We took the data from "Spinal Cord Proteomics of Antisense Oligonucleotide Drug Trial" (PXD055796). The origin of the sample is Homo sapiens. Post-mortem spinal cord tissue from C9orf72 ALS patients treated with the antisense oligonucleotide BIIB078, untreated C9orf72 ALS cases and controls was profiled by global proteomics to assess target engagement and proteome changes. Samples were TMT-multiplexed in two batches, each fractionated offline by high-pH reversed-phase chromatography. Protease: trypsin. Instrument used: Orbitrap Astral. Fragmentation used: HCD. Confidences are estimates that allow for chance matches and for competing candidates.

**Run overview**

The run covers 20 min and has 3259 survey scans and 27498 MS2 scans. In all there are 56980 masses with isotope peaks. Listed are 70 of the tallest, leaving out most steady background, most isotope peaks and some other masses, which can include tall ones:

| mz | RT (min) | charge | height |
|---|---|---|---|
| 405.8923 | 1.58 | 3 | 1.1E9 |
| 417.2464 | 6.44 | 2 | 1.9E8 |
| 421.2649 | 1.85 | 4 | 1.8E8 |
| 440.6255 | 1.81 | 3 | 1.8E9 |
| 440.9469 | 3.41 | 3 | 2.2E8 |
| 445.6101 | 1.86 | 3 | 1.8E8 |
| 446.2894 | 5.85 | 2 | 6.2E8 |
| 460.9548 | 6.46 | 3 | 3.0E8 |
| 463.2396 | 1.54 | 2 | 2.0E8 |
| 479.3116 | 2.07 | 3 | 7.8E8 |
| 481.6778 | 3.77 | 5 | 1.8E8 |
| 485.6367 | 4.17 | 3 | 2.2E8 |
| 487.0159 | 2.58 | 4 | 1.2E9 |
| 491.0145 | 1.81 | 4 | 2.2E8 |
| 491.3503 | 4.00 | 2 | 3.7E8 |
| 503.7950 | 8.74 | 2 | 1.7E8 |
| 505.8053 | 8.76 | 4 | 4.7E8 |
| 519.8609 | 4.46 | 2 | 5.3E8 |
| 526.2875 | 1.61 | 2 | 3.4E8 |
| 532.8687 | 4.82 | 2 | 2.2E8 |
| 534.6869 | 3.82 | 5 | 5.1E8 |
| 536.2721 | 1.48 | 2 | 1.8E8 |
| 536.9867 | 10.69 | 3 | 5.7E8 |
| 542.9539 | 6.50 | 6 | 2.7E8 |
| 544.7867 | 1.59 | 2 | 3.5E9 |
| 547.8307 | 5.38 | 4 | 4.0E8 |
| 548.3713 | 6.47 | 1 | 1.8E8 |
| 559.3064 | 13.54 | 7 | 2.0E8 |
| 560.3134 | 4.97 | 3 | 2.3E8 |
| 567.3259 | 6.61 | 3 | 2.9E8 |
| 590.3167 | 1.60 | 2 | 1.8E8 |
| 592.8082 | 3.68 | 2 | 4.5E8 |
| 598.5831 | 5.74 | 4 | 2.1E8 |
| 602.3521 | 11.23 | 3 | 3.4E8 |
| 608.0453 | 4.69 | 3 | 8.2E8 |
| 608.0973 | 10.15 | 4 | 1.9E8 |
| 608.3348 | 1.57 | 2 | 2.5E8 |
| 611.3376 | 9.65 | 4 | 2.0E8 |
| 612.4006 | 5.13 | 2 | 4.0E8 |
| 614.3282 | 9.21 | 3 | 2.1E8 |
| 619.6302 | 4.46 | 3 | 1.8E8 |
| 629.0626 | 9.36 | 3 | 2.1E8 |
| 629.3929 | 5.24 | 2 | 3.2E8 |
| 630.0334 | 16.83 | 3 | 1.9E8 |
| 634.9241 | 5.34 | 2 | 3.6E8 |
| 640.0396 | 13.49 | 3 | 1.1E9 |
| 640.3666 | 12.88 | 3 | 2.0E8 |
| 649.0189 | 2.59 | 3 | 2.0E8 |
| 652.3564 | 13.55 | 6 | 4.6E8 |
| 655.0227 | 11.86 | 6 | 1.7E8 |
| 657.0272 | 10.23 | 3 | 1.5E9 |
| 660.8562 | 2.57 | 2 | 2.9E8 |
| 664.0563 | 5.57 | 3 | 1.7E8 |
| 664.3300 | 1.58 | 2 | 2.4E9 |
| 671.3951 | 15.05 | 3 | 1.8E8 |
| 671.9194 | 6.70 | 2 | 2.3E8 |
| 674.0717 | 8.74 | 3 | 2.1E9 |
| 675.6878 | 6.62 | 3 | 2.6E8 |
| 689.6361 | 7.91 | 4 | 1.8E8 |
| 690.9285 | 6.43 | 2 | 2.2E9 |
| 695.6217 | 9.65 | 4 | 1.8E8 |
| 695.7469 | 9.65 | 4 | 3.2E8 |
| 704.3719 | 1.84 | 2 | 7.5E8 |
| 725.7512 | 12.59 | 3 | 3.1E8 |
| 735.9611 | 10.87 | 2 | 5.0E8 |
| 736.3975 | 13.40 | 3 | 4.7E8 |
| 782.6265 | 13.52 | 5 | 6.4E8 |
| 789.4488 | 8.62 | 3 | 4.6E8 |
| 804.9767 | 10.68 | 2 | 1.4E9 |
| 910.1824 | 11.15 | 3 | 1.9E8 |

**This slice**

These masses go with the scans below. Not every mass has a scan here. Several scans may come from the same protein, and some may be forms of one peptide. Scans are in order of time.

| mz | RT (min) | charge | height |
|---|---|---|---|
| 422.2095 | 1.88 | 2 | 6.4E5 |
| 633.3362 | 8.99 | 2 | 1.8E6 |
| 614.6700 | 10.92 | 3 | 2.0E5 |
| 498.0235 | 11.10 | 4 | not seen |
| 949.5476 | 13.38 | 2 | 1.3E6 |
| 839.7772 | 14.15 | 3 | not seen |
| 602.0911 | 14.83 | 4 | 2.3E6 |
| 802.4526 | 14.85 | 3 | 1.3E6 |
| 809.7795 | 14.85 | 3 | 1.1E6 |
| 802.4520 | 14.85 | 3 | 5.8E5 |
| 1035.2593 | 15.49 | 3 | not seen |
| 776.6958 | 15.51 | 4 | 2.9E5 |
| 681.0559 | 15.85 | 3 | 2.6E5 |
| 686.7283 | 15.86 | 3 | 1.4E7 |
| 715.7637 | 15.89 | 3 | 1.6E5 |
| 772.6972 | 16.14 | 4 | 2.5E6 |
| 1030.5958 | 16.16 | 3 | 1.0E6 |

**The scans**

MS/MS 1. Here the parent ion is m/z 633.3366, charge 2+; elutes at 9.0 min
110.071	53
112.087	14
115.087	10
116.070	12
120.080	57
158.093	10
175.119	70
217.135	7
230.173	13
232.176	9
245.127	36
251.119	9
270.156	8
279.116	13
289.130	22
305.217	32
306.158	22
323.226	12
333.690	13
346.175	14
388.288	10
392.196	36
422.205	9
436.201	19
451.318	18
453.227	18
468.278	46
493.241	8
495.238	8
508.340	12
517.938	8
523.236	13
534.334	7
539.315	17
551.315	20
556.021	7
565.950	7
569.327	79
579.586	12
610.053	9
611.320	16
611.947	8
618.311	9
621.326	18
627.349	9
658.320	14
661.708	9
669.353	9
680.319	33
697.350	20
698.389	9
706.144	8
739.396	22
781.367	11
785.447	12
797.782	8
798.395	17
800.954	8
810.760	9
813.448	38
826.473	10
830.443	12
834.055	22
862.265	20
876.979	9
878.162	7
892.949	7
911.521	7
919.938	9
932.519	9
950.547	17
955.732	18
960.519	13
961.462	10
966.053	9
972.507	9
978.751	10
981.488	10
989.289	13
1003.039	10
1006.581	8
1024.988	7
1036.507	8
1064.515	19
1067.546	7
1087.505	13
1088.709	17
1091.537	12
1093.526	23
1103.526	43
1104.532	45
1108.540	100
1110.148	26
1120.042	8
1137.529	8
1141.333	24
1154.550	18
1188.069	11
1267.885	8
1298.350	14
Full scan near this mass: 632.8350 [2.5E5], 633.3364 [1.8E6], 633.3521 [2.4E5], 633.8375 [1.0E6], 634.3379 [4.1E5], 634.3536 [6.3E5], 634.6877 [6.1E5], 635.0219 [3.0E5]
Putative peptide: [TMTpro]-YTPFFMR
Confidence: fairly confident
Protein: Serine--tRNA ligase, cytoplasmic (SARS1, P49591)
Peak annotations: {"569.327": "b(2)", "175.119": "y(1)", "120.080": "Imm-F", "468.278": "b(1)", "813.448": "b(4)", "392.196": "int. PFF", "680.319": "y(5)-NH3", "305.217": "whole tag", "289.130": "y(2)-NH3", "306.158": "y(2)", "697.350": "y(5)", "551.315": "b(2)-H2O", "436.201": "y(3)-NH3", "453.227": "y(3)", "798.395": "y(6)", "112.087": "Imm-R-NH3", "346.175": "int. TPF", "523.236": "int. PFFM", "960.519": "b(5)", "785.447": "a(4)", "781.367": "y(6)-NH3", "158.093": "y(1)-NH3", "932.519": "a(5)", "493.241": "int. TPFF"}

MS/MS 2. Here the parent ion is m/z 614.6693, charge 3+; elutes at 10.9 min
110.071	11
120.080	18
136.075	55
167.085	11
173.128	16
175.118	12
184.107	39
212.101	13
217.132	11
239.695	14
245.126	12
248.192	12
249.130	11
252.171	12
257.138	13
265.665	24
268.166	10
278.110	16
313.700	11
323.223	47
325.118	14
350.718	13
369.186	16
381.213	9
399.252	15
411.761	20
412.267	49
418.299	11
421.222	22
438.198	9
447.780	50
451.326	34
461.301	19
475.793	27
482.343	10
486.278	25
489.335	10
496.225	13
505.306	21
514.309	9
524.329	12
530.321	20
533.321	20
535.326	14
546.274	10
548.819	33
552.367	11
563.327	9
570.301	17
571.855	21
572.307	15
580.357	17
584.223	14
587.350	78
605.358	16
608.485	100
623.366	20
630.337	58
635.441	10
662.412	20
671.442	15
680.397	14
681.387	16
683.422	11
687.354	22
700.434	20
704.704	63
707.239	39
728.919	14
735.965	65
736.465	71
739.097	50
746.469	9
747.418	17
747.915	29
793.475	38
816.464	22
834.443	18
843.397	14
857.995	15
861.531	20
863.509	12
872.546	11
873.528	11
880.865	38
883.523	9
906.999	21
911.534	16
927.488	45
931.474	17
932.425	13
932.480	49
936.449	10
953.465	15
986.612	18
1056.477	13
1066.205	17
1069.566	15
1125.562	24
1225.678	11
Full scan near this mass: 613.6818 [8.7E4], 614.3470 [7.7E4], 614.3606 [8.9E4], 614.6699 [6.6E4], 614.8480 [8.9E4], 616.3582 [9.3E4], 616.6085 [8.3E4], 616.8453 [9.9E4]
Putative peptide: [TMTpro]-PQGLPNPFGPFPNR
Confidence: fairly confident
Protein: GATOR2 complex protein WDR59 (WDR59, Q6PJI9)
Peak annotations: {"587.350": "b(3)", "630.337": "y(5)", "1125.562": "y(10)-NH3", "687.354": "y(6)", "530.321": "b(2)", "700.434": "b(4)", "120.080": "Imm-F", "931.474": "y(8)", "911.534": "b(6)", "369.186": "y(3)-NH3", "175.118": "y(1)"}

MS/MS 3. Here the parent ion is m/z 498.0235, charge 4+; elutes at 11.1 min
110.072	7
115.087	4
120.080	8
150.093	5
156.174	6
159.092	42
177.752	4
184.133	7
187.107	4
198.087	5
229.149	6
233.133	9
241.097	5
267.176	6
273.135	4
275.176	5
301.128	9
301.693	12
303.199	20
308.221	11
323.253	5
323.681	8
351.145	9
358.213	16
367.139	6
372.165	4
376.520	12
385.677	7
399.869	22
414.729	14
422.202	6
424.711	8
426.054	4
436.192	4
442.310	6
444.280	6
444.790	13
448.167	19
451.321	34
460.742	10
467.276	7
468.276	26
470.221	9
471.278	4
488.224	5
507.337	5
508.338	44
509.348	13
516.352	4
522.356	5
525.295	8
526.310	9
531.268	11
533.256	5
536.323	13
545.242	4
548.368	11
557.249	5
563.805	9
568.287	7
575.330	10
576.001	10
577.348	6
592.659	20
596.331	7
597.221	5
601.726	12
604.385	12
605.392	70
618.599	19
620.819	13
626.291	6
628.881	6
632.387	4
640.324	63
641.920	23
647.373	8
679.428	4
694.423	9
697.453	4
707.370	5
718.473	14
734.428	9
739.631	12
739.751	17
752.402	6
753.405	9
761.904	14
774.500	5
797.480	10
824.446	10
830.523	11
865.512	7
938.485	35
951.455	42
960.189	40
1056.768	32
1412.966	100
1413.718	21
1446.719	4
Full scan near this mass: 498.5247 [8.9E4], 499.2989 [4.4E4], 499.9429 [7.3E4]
Putative peptide: [TMTpro]-YGDLANWM[Oxidation]IPGK[TMTpro]
Confidence: confident
Protein: Succinyl-CoA:3-ketoacid coenzyme A transferase 1, mitochondrial (OXCT1, P55809) (or a close relative)
Peak annotations: {"605.392": "y(3)", "640.324": "b(3)", "508.338": "y(2)", "159.092": "Imm-W", "938.485": "b(6)", "451.321": "y(1)", "468.276": "b(1)", "303.199": "y(3)++", "718.473": "y(4)", "824.446": "b(5)", "753.405": "b(4)", "525.295": "b(2)", "865.512": "y(5)", "752.402": "y(11)-H2O++", "372.165": "int. ANW"}

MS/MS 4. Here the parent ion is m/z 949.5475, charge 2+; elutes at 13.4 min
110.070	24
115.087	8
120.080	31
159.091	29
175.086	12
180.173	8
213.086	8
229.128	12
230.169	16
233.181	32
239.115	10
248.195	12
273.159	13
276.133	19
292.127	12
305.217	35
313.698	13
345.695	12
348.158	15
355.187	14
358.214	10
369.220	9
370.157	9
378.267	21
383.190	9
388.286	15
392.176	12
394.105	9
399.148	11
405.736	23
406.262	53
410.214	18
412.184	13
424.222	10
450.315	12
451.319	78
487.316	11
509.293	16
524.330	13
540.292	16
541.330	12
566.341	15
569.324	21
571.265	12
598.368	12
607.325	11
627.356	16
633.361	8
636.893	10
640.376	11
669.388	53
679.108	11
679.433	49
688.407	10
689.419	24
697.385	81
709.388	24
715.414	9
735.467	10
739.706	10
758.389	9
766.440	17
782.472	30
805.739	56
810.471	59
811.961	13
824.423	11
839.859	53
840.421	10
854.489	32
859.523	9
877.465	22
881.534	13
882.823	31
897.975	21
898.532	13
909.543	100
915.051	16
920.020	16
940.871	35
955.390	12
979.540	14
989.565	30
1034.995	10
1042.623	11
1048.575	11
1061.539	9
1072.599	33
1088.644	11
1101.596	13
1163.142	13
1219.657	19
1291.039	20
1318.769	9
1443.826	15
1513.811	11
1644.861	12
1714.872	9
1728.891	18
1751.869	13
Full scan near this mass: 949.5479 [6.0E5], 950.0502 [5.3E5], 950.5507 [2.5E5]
Putative peptide: [TMTpro]-TYQLVYFLDK[TMTpro]
Confidence: confident
Protein: Aminopeptidase B (RNPEP, Q9H4A4)
Peak annotations: {"909.543": "b(5)", "697.385": "b(3)", "451.319": "y(1)", "810.471": "b(4)", "406.262": "b(1)", "669.388": "a(3)", "679.433": "y(3)", "305.217": "whole tag", "1072.599": "b(6)", "120.080": "Imm-F", "989.565": "y(5)", "782.472": "a(4)", "569.324": "b(2)", "378.267": "a(1)", "1219.657": "b(7)", "566.341": "y(2)", "541.330": "a(2)", "1088.644": "y(6)", "424.222": "int. YFL"}

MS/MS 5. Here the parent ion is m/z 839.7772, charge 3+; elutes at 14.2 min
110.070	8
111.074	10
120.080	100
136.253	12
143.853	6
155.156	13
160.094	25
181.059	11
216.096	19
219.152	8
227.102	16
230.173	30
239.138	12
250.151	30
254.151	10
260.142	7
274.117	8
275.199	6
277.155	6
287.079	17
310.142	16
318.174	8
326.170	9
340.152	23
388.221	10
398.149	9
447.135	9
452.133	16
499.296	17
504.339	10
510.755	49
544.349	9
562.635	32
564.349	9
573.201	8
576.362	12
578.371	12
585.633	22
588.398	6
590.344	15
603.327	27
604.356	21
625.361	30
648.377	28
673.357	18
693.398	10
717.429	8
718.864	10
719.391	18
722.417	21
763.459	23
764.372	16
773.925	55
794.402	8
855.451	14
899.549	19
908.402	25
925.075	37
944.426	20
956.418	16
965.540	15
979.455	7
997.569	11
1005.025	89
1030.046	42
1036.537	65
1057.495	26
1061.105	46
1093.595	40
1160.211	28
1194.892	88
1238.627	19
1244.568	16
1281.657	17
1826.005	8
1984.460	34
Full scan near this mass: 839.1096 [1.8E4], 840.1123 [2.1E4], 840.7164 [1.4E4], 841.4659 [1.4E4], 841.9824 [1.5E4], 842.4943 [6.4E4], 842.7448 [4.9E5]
Putative peptide: unknown

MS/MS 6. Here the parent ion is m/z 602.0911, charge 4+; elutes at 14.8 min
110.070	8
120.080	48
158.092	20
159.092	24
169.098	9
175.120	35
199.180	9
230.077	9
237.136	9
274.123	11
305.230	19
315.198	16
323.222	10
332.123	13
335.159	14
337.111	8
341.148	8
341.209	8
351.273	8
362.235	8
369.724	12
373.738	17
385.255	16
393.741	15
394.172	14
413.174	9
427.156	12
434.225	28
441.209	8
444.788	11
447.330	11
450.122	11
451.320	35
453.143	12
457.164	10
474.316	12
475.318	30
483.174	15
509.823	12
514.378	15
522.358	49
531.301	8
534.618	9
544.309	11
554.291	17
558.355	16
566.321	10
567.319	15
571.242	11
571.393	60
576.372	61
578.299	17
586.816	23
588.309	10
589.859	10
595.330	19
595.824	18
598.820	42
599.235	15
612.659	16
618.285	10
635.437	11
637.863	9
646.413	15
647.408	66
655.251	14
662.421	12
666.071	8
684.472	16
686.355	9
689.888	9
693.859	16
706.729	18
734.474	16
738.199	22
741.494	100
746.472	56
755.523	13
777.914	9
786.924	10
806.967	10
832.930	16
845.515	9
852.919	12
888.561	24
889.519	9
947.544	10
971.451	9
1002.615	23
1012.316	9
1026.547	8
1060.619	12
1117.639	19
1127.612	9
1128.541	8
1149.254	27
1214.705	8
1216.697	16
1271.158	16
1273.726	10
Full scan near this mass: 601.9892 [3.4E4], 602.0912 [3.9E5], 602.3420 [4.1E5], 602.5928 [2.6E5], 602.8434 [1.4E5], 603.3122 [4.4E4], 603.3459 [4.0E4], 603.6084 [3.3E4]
Putative peptide: [TMTpro]-GLTAVSNNAGVDNFGLGLLLR
Confidence: confident
Protein: Succinyl-CoA:3-ketoacid coenzyme A transferase 1, mitochondrial (OXCT1, P55809)
Peak annotations: {"741.494": "y(7)", "647.408": "b(4)", "576.372": "b(3)", "571.393": "y(5)", "746.472": "b(5)", "120.080": "Imm-F", "175.120": "y(1)", "475.318": "b(2)", "888.561": "y(8)", "1002.615": "y(9)", "158.092": "y(1)-NH3", "1117.639": "y(10)", "558.355": "b(3)-H2O", "684.472": "y(6)", "1216.697": "y(11)", "514.378": "y(4)", "447.330": "a(2)", "444.788": "y(8)++", "1273.726": "y(12)", "786.924": "y(15)++", "947.544": "b(7)", "777.914": "y(15)-H2O++", "362.235": "b(1)"}

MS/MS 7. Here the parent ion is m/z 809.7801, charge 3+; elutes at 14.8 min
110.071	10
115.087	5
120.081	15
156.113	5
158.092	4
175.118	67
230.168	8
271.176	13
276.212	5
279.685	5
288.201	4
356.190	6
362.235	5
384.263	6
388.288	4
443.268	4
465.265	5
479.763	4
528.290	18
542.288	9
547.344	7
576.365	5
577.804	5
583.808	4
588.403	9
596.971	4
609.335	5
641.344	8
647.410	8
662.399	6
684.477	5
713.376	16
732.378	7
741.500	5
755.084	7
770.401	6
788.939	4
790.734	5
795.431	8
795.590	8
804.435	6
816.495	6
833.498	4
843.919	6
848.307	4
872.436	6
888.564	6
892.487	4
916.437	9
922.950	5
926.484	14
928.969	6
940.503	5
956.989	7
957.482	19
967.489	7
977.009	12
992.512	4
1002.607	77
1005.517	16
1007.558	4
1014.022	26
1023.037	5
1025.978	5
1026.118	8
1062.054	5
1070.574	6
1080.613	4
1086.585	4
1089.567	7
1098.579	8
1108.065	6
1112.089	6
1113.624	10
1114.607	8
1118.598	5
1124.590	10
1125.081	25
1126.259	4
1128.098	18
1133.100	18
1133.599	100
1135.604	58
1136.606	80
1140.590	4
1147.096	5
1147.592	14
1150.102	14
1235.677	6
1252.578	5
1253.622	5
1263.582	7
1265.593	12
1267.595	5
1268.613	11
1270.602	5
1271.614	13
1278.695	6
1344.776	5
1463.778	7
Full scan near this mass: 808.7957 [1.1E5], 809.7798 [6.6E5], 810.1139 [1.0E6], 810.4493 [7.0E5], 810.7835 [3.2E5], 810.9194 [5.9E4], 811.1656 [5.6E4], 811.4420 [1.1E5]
Relative to scan 6, the neutral mass is about 21.98 Da heavier. Recurring here: that scan's b(1), b(3), b(4), y(1), y(6), y(7), y(8) and y(9).
Putative peptide: [TMTpro]-GLTAVSNNAGVDNFGLGLLLR plus a sodium ion in place of a proton (+21.982 Da), site not determined
Confidence: fairly confident
Protein: Succinyl-CoA:3-ketoacid coenzyme A transferase 1, mitochondrial (OXCT1, P55809)
Peak annotations: {"1002.607": "y(9)", "175.118": "y(1)", "120.081": "Imm-F", "926.484": "y(18)++", "271.176": "y(2)-NH3", "977.009": "y(19)++", "1114.607": "b(9)-H2O", "647.410": "b(4)", "732.378": "y(14)-NH3++", "888.564": "y(8)", "384.263": "y(3)-NH3", "741.500": "y(7)", "684.477": "y(6)", "362.235": "b(1)", "576.365": "b(3)", "833.498": "b(6)", "158.092": "y(1)-NH3", "288.201": "y(2)"}

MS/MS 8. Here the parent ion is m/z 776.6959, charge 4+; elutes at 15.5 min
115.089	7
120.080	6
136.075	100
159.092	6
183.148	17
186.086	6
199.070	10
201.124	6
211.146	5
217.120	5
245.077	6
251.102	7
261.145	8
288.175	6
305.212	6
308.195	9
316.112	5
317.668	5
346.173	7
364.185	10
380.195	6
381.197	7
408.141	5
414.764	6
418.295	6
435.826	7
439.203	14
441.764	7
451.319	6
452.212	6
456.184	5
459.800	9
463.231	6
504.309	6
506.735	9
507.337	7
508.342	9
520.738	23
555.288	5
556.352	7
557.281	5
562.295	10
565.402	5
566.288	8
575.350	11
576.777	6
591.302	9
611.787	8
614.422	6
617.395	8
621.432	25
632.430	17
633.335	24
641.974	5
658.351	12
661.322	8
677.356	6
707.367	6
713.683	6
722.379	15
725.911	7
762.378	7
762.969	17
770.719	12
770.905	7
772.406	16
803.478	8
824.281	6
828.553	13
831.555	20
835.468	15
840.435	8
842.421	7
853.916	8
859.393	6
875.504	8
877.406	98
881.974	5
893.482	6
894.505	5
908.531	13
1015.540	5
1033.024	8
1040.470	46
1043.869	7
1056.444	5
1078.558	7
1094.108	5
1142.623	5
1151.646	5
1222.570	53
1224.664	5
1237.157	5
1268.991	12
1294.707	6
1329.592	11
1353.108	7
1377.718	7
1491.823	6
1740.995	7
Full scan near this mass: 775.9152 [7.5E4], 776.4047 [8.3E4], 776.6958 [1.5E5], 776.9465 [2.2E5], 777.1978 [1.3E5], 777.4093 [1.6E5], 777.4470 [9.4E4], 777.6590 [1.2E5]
Putative peptide: [TMTpro]-GAAAM[Oxidation]IPGPQ[Deamidated]TVATEIRSLSPIIGK[TMTpro]
Confidence: leaning
Lower-ranked matches: [TMTpro]-GAAAM[Oxidation]IPGPQTVATEIRSLSPIIGK[TMTpro] at M+1, doubtful
Protein: Band 4.1-like protein 1 (EPB41L1, Q9H4G0)
Peak annotations, taking the likeliest candidate: {"621.432": "y(3)", "831.555": "y(5)", "722.379": "b(5)", "835.468": "b(6)", "575.350": "b(4)", "459.800": "y(6)++", "508.342": "y(2)", "507.337": "y(7)-H2O++", "305.212": "whole tag", "504.309": "b(3)", "451.319": "y(1)"}

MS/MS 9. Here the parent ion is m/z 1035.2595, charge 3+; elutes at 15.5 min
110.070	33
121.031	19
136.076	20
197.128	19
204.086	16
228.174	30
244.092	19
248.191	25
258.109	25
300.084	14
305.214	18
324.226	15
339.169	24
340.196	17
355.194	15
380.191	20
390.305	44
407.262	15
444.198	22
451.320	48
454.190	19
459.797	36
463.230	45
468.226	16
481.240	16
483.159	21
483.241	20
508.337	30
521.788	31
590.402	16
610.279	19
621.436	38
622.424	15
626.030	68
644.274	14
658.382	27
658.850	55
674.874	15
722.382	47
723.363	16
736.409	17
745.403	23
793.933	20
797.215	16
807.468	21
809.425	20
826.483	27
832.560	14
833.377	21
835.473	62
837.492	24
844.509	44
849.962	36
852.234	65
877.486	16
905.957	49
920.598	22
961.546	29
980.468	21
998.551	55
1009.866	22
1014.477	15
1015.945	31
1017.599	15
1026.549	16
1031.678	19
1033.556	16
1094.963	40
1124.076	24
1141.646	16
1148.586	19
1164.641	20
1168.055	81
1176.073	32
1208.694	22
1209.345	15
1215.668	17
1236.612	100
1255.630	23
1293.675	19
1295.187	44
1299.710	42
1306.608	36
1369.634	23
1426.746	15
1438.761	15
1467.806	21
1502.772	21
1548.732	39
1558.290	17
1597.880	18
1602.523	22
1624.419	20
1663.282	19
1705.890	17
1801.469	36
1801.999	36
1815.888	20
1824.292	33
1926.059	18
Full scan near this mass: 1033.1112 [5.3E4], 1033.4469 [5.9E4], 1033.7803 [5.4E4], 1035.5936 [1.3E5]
Putative peptide: [TMTpro]-GAAAM[Oxidation]IPGPQ[Deamidated]TVATEIRSLSPIIGK[TMTpro]
Confidence: doubtful
Protein: Band 4.1-like protein 1 (EPB41L1, Q9H4G0), if the peptide is right
Peak annotations: {"835.473": "b(6)", "451.320": "y(1)", "722.382": "b(5)", "621.436": "y(3)", "459.797": "y(6)++", "508.337": "y(2)", "658.382": "b(5)-CH4SO", "807.468": "a(6)", "1031.678": "y(7)", "305.214": "whole tag"}

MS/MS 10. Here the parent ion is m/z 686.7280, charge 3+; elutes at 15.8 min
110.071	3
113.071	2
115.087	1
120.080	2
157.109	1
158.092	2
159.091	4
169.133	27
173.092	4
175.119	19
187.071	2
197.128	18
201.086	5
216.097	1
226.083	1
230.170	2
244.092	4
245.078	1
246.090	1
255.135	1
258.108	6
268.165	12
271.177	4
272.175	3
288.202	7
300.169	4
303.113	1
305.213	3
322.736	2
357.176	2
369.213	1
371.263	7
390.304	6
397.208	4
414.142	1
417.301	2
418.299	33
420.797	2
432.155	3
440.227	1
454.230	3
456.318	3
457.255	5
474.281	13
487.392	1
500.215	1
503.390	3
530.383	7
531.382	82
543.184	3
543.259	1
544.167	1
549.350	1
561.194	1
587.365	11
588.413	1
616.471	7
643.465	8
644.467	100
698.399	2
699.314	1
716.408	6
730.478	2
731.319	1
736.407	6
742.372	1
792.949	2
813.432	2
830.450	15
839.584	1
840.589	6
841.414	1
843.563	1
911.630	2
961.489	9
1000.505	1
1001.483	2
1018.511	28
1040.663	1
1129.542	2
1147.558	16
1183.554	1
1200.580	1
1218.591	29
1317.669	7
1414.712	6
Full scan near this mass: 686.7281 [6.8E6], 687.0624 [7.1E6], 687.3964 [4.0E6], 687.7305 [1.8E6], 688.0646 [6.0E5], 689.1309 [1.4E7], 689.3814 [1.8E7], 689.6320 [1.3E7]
Putative peptide: [TMTpro]-LLIPVAEGMNEIWLR
Confidence: confident
Protein: Fermitin family homolog 2 (FERMT2, Q96AC1)
Peak annotations: {"644.467": "b(3)", "531.382": "b(2)", "418.299": "b(1)", "1218.591": "y(10)", "1018.511": "y(8)", "169.133": "int. PV-CO", "175.119": "y(1)", "197.128": "int. PV", "1147.558": "y(9)", "830.450": "y(6)", "474.281": "y(3)", "268.165": "int. PVA", "587.365": "y(4)", "961.489": "y(7)", "616.471": "a(3)", "288.202": "y(2)", "1317.669": "y(11)", "390.304": "a(1)", "840.589": "b(5)", "1414.712": "y(12)", "258.108": "int. AEG", "716.408": "y(5)", "457.255": "y(3)-NH3", "201.086": "int. AE", "397.208": "int. PVAE", "244.092": "int. NE", "159.091": "Imm-W", "300.169": "int. IW", "271.177": "y(2)-NH3", "173.092": "int. AE-CO", "503.390": "a(2)", "432.155": "int. EGMN", "272.175": "int. IW-CO", "305.213": "whole tag", "454.230": "int. PVAEG", "1129.542": "y(9)-H2O", "1001.483": "y(8)-NH3", "158.092": "y(1)-NH3", "357.176": "int. NEI", "698.399": "y(5)-H2O", "813.432": "y(6)-NH3", "911.630": "b(6)", "187.071": "int. EG", "1000.505": "y(8)-H2O", "303.113": "int. GMN", "246.090": "int. MN", "543.259": "int. NEIW", "1200.580": "y(10)-H2O", "216.097": "int. NE-CO", "1040.663": "b(7)", "226.083": "int. NE-H2O", "157.109": "y(1)-H2O"}

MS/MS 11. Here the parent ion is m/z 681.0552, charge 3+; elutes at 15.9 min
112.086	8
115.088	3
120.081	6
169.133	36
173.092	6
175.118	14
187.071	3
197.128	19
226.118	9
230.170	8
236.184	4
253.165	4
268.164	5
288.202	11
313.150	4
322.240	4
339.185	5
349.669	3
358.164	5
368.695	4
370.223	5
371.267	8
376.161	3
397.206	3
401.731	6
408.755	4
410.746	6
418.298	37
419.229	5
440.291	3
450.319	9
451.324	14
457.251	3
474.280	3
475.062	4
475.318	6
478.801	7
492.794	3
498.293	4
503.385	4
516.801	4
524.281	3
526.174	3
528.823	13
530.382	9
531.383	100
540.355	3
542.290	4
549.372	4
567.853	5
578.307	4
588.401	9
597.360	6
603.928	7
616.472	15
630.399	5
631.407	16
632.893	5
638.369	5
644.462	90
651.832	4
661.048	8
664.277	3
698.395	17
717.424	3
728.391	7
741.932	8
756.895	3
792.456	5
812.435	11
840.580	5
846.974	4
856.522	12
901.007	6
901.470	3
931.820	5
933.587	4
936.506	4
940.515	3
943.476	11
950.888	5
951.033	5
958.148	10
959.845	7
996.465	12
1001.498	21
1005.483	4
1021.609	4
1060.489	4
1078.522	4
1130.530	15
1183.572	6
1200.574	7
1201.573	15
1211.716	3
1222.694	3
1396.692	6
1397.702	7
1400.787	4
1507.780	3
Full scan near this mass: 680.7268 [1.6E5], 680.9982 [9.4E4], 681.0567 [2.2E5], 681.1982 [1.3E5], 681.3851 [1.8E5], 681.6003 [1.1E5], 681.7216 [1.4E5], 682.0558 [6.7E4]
Compared with scan 10, the neutral mass is about 17.02 Da lighter. Recurring here: that scan's b(1), b(2), b(3), b(5), y(1), y(2) and y(3). Moved by the same mass: that scan's y(8) to 1001.498, y(9) to 1130.530, y(10) to 1201.573, y(12) to 1397.702.
Putative peptide: [TMTpro]-LLIPVAEGMN[Ammonia-loss]EIWLR
Confidence: tentative
Protein: Fermitin family homolog 2 (FERMT2, Q96AC1), if the peptide is right
Peak annotations: {"531.383": "b(2)", "644.462": "b(3)", "418.298": "b(1)", "169.133": "int. PV-CO", "1001.498": "y(8)", "197.128": "int. PV", "698.395": "y(5)-H2O", "1201.573": "y(10)", "1130.530": "y(9)", "616.472": "a(3)", "175.118": "y(1)", "812.435": "y(14)++", "288.202": "y(2)", "112.086": "Imm-R-NH3", "1397.702": "y(12)", "1183.572": "y(10)-H2O", "840.580": "b(5)", "268.164": "int. PVA", "503.385": "a(2)", "397.206": "int. PVAE", "187.071": "int. EG", "457.251": "y(3)-NH3", "474.280": "y(3)"}

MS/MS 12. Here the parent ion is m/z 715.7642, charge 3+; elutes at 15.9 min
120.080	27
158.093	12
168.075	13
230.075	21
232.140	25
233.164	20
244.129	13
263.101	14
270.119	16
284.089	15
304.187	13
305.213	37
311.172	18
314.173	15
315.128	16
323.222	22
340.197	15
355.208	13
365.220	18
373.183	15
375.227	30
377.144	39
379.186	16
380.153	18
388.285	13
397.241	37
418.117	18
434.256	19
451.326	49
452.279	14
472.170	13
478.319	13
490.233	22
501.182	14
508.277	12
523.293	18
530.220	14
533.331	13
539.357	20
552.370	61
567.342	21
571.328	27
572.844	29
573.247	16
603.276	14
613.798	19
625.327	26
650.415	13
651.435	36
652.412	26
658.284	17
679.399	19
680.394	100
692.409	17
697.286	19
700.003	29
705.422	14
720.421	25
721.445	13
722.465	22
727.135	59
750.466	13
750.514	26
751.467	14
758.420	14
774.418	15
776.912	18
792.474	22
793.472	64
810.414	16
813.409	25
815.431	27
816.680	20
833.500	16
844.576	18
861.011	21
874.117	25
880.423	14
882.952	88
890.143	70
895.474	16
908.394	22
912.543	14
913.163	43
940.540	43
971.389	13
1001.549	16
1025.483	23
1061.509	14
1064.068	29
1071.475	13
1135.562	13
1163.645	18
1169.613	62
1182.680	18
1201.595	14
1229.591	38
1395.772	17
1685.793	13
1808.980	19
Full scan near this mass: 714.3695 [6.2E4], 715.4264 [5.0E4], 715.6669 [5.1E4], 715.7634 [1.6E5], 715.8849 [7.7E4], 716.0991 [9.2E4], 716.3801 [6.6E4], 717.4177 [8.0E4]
Putative peptide: [TMTpro]-EVFLFNDLLVVTK[TMTpro]
Confidence: confident
Protein: IQ motif and SEC7 domain-containing protein 2 (IQSEC2, Q5JU85)
Peak annotations: {"680.394": "b(3)", "793.472": "b(4)", "1169.613": "b(7)", "552.370": "y(2)", "451.326": "y(1)", "940.540": "b(5)", "377.144": "int. FND", "305.213": "whole tag", "651.435": "y(3)", "120.080": "Imm-F", "750.514": "y(4)", "490.233": "int. LFND", "434.256": "b(1)", "1395.772": "b(9)", "533.331": "b(2)"}

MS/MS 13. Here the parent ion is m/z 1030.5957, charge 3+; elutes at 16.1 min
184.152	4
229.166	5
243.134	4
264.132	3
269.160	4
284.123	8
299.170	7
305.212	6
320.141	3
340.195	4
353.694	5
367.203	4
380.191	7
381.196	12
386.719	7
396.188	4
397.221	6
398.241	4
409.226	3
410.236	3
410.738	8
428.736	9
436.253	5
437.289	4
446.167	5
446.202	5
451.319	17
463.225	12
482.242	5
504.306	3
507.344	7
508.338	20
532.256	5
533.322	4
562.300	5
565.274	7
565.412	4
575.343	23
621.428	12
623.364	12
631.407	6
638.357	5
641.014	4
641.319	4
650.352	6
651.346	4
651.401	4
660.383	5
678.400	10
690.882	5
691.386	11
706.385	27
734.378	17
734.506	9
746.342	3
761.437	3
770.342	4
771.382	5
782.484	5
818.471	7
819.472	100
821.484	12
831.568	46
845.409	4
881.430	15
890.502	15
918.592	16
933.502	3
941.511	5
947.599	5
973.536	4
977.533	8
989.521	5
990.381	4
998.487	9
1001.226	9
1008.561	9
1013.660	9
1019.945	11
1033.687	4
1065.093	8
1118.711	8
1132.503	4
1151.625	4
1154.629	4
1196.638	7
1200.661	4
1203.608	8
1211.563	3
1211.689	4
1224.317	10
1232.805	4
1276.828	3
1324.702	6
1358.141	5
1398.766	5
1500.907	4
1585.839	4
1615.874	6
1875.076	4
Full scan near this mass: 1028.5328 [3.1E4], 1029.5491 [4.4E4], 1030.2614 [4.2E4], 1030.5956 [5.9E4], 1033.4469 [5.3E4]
Putative peptide: [TMTpro]-GAAAMIPGPQTVATEIRSLSPIIGK[TMTpro] at M+3
Confidence: tentative
Lower-ranked matches: [TMTpro]-GAAAMIPGPQ[Deamidated]TVATEIRSLSPIIGK[TMTpro] at M+2, doubtful
Protein: Band 4.1-like protein 1 (EPB41L1, Q9H4G0)
Peak annotations, taking the likeliest candidate: {"819.472": "b(6)", "831.568": "y(5)", "706.385": "b(5)", "575.343": "b(4)", "508.338": "y(2)", "451.319": "y(1)", "918.592": "y(6)", "621.428": "y(3)", "734.506": "y(4)", "1013.660": "y(7)-H2O", "1118.711": "y(8)", "380.191": "int. PGPQ", "507.344": "y(7)-H2O++", "305.212": "whole tag", "1398.766": "b(12)", "973.536": "b(8)", "504.306": "b(3)"}

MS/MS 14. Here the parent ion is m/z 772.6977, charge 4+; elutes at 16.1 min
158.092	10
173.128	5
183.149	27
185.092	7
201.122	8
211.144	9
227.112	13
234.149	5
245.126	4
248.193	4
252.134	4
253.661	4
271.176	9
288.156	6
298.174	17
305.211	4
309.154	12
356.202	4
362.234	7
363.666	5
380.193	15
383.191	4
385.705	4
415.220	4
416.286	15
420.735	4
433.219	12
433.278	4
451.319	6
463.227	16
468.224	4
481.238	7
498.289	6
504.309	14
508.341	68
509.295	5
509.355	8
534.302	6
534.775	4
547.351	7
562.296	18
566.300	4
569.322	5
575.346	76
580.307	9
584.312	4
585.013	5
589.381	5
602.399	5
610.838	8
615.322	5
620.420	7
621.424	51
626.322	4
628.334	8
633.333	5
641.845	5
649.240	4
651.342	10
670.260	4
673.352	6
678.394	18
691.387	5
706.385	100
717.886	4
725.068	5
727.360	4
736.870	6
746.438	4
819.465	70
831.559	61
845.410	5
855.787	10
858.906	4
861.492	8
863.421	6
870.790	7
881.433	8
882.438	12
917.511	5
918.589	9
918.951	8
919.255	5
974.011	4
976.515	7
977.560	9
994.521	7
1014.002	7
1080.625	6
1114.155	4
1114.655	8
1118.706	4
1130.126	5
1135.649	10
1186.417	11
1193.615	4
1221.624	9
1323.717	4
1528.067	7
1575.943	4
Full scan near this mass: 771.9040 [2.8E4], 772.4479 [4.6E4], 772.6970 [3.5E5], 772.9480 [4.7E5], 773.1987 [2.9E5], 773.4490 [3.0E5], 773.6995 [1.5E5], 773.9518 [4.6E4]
Putative peptide: [TMTpro]-GAAAMIPGPQ[Deamidated]TVATEIRSLSPIIGK[TMTpro]
Confidence: leaning
Lower-ranked matches: [TMTpro]-GAAAMIPGPQTVATEIRSLSPIIGK[TMTpro] at M+1, doubtful
Protein: Band 4.1-like protein 1 (EPB41L1, Q9H4G0)
Peak annotations, taking the likeliest candidate: {"706.385": "b(5)", "575.346": "b(4)", "819.465": "b(6)", "508.341": "y(2)", "831.559": "y(5)", "621.424": "y(3)", "183.149": "int. IP-CO", "678.394": "a(5)", "298.174": "int. LSP", "416.286": "y(5)++", "504.309": "b(3)", "918.589": "y(6)", "211.144": "int. IP", "201.122": "int. TV", "185.092": "int. SP", "362.234": "b(1)", "547.351": "a(4)", "288.156": "int. SLS", "451.319": "y(1)", "173.128": "int. TV-CO", "415.220": "int. ATEI", "252.134": "int. PGP", "305.211": "whole tag", "433.278": "b(2)", "1118.706": "y(8)"}

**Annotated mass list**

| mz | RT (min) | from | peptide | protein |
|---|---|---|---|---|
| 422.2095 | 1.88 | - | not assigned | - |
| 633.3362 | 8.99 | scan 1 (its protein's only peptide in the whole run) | [TMTpro]-YTPFFMR | SARS1 (rests on one peptide) |
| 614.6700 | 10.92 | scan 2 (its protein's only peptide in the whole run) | [TMTpro]-PQGLPNPFGPFPNR | WDR59 (rests on one peptide) |
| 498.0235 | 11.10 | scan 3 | [TMTpro]-YGDLANWM[Oxidation]IPGK[TMTpro] | OXCT1 (or a close relative) |
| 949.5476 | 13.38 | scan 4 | [TMTpro]-TYQLVYFLDK[TMTpro] | RNPEP |
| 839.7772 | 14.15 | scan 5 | not assigned | - |
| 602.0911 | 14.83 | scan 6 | [TMTpro]-GLTAVSNNAGVDNFGLGLLLR | OXCT1 |
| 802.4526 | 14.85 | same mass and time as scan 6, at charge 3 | [TMTpro]-GLTAVSNNAGVDNFGLGLLLR | OXCT1 |
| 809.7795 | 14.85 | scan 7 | [TMTpro]-GLTAVSNNAGVDNFGLGLLLR plus a sodium ion in place of a proton (+21.982 Da), site not determined | OXCT1 |
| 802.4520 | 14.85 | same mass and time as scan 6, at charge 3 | [TMTpro]-GLTAVSNNAGVDNFGLGLLLR | OXCT1 |
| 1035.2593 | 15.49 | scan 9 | [TMTpro]-GAAAM[Oxidation]IPGPQ[Deamidated]TVATEIRSLSPIIGK[TMTpro] (only a guess) | EPB41L1, if the peptide is right |
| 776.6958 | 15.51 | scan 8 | [TMTpro]-GAAAM[Oxidation]IPGPQ[Deamidated]TVATEIRSLSPIIGK[TMTpro] (uncertain) | EPB41L1 |
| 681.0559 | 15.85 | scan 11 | [TMTpro]-LLIPVAEGMN[Ammonia-loss]EIWLR (uncertain) | FERMT2, if the peptide is right |
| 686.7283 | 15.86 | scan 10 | [TMTpro]-LLIPVAEGMNEIWLR | FERMT2 |
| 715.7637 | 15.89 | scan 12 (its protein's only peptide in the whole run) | [TMTpro]-EVFLFNDLLVVTK[TMTpro] | IQSEC2 (rests on one peptide) |
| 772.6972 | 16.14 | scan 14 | [TMTpro]-GAAAMIPGPQ[Deamidated]TVATEIRSLSPIIGK[TMTpro] (uncertain) | EPB41L1 |
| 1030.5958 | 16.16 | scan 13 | [TMTpro]-GAAAMIPGPQTVATEIRSLSPIIGK[TMTpro] at M+3 (uncertain) | EPB41L1 |

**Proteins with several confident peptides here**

- Scans 3, 6 and 7: 2 peptides of Succinyl-CoA:3-ketoacid coenzyme A transferase 1, mitochondrial (OXCT1, P55809). These scans cover residues 84-104 and 407-418 of its 520 residues. 1 of the peptides could also come from a close relative.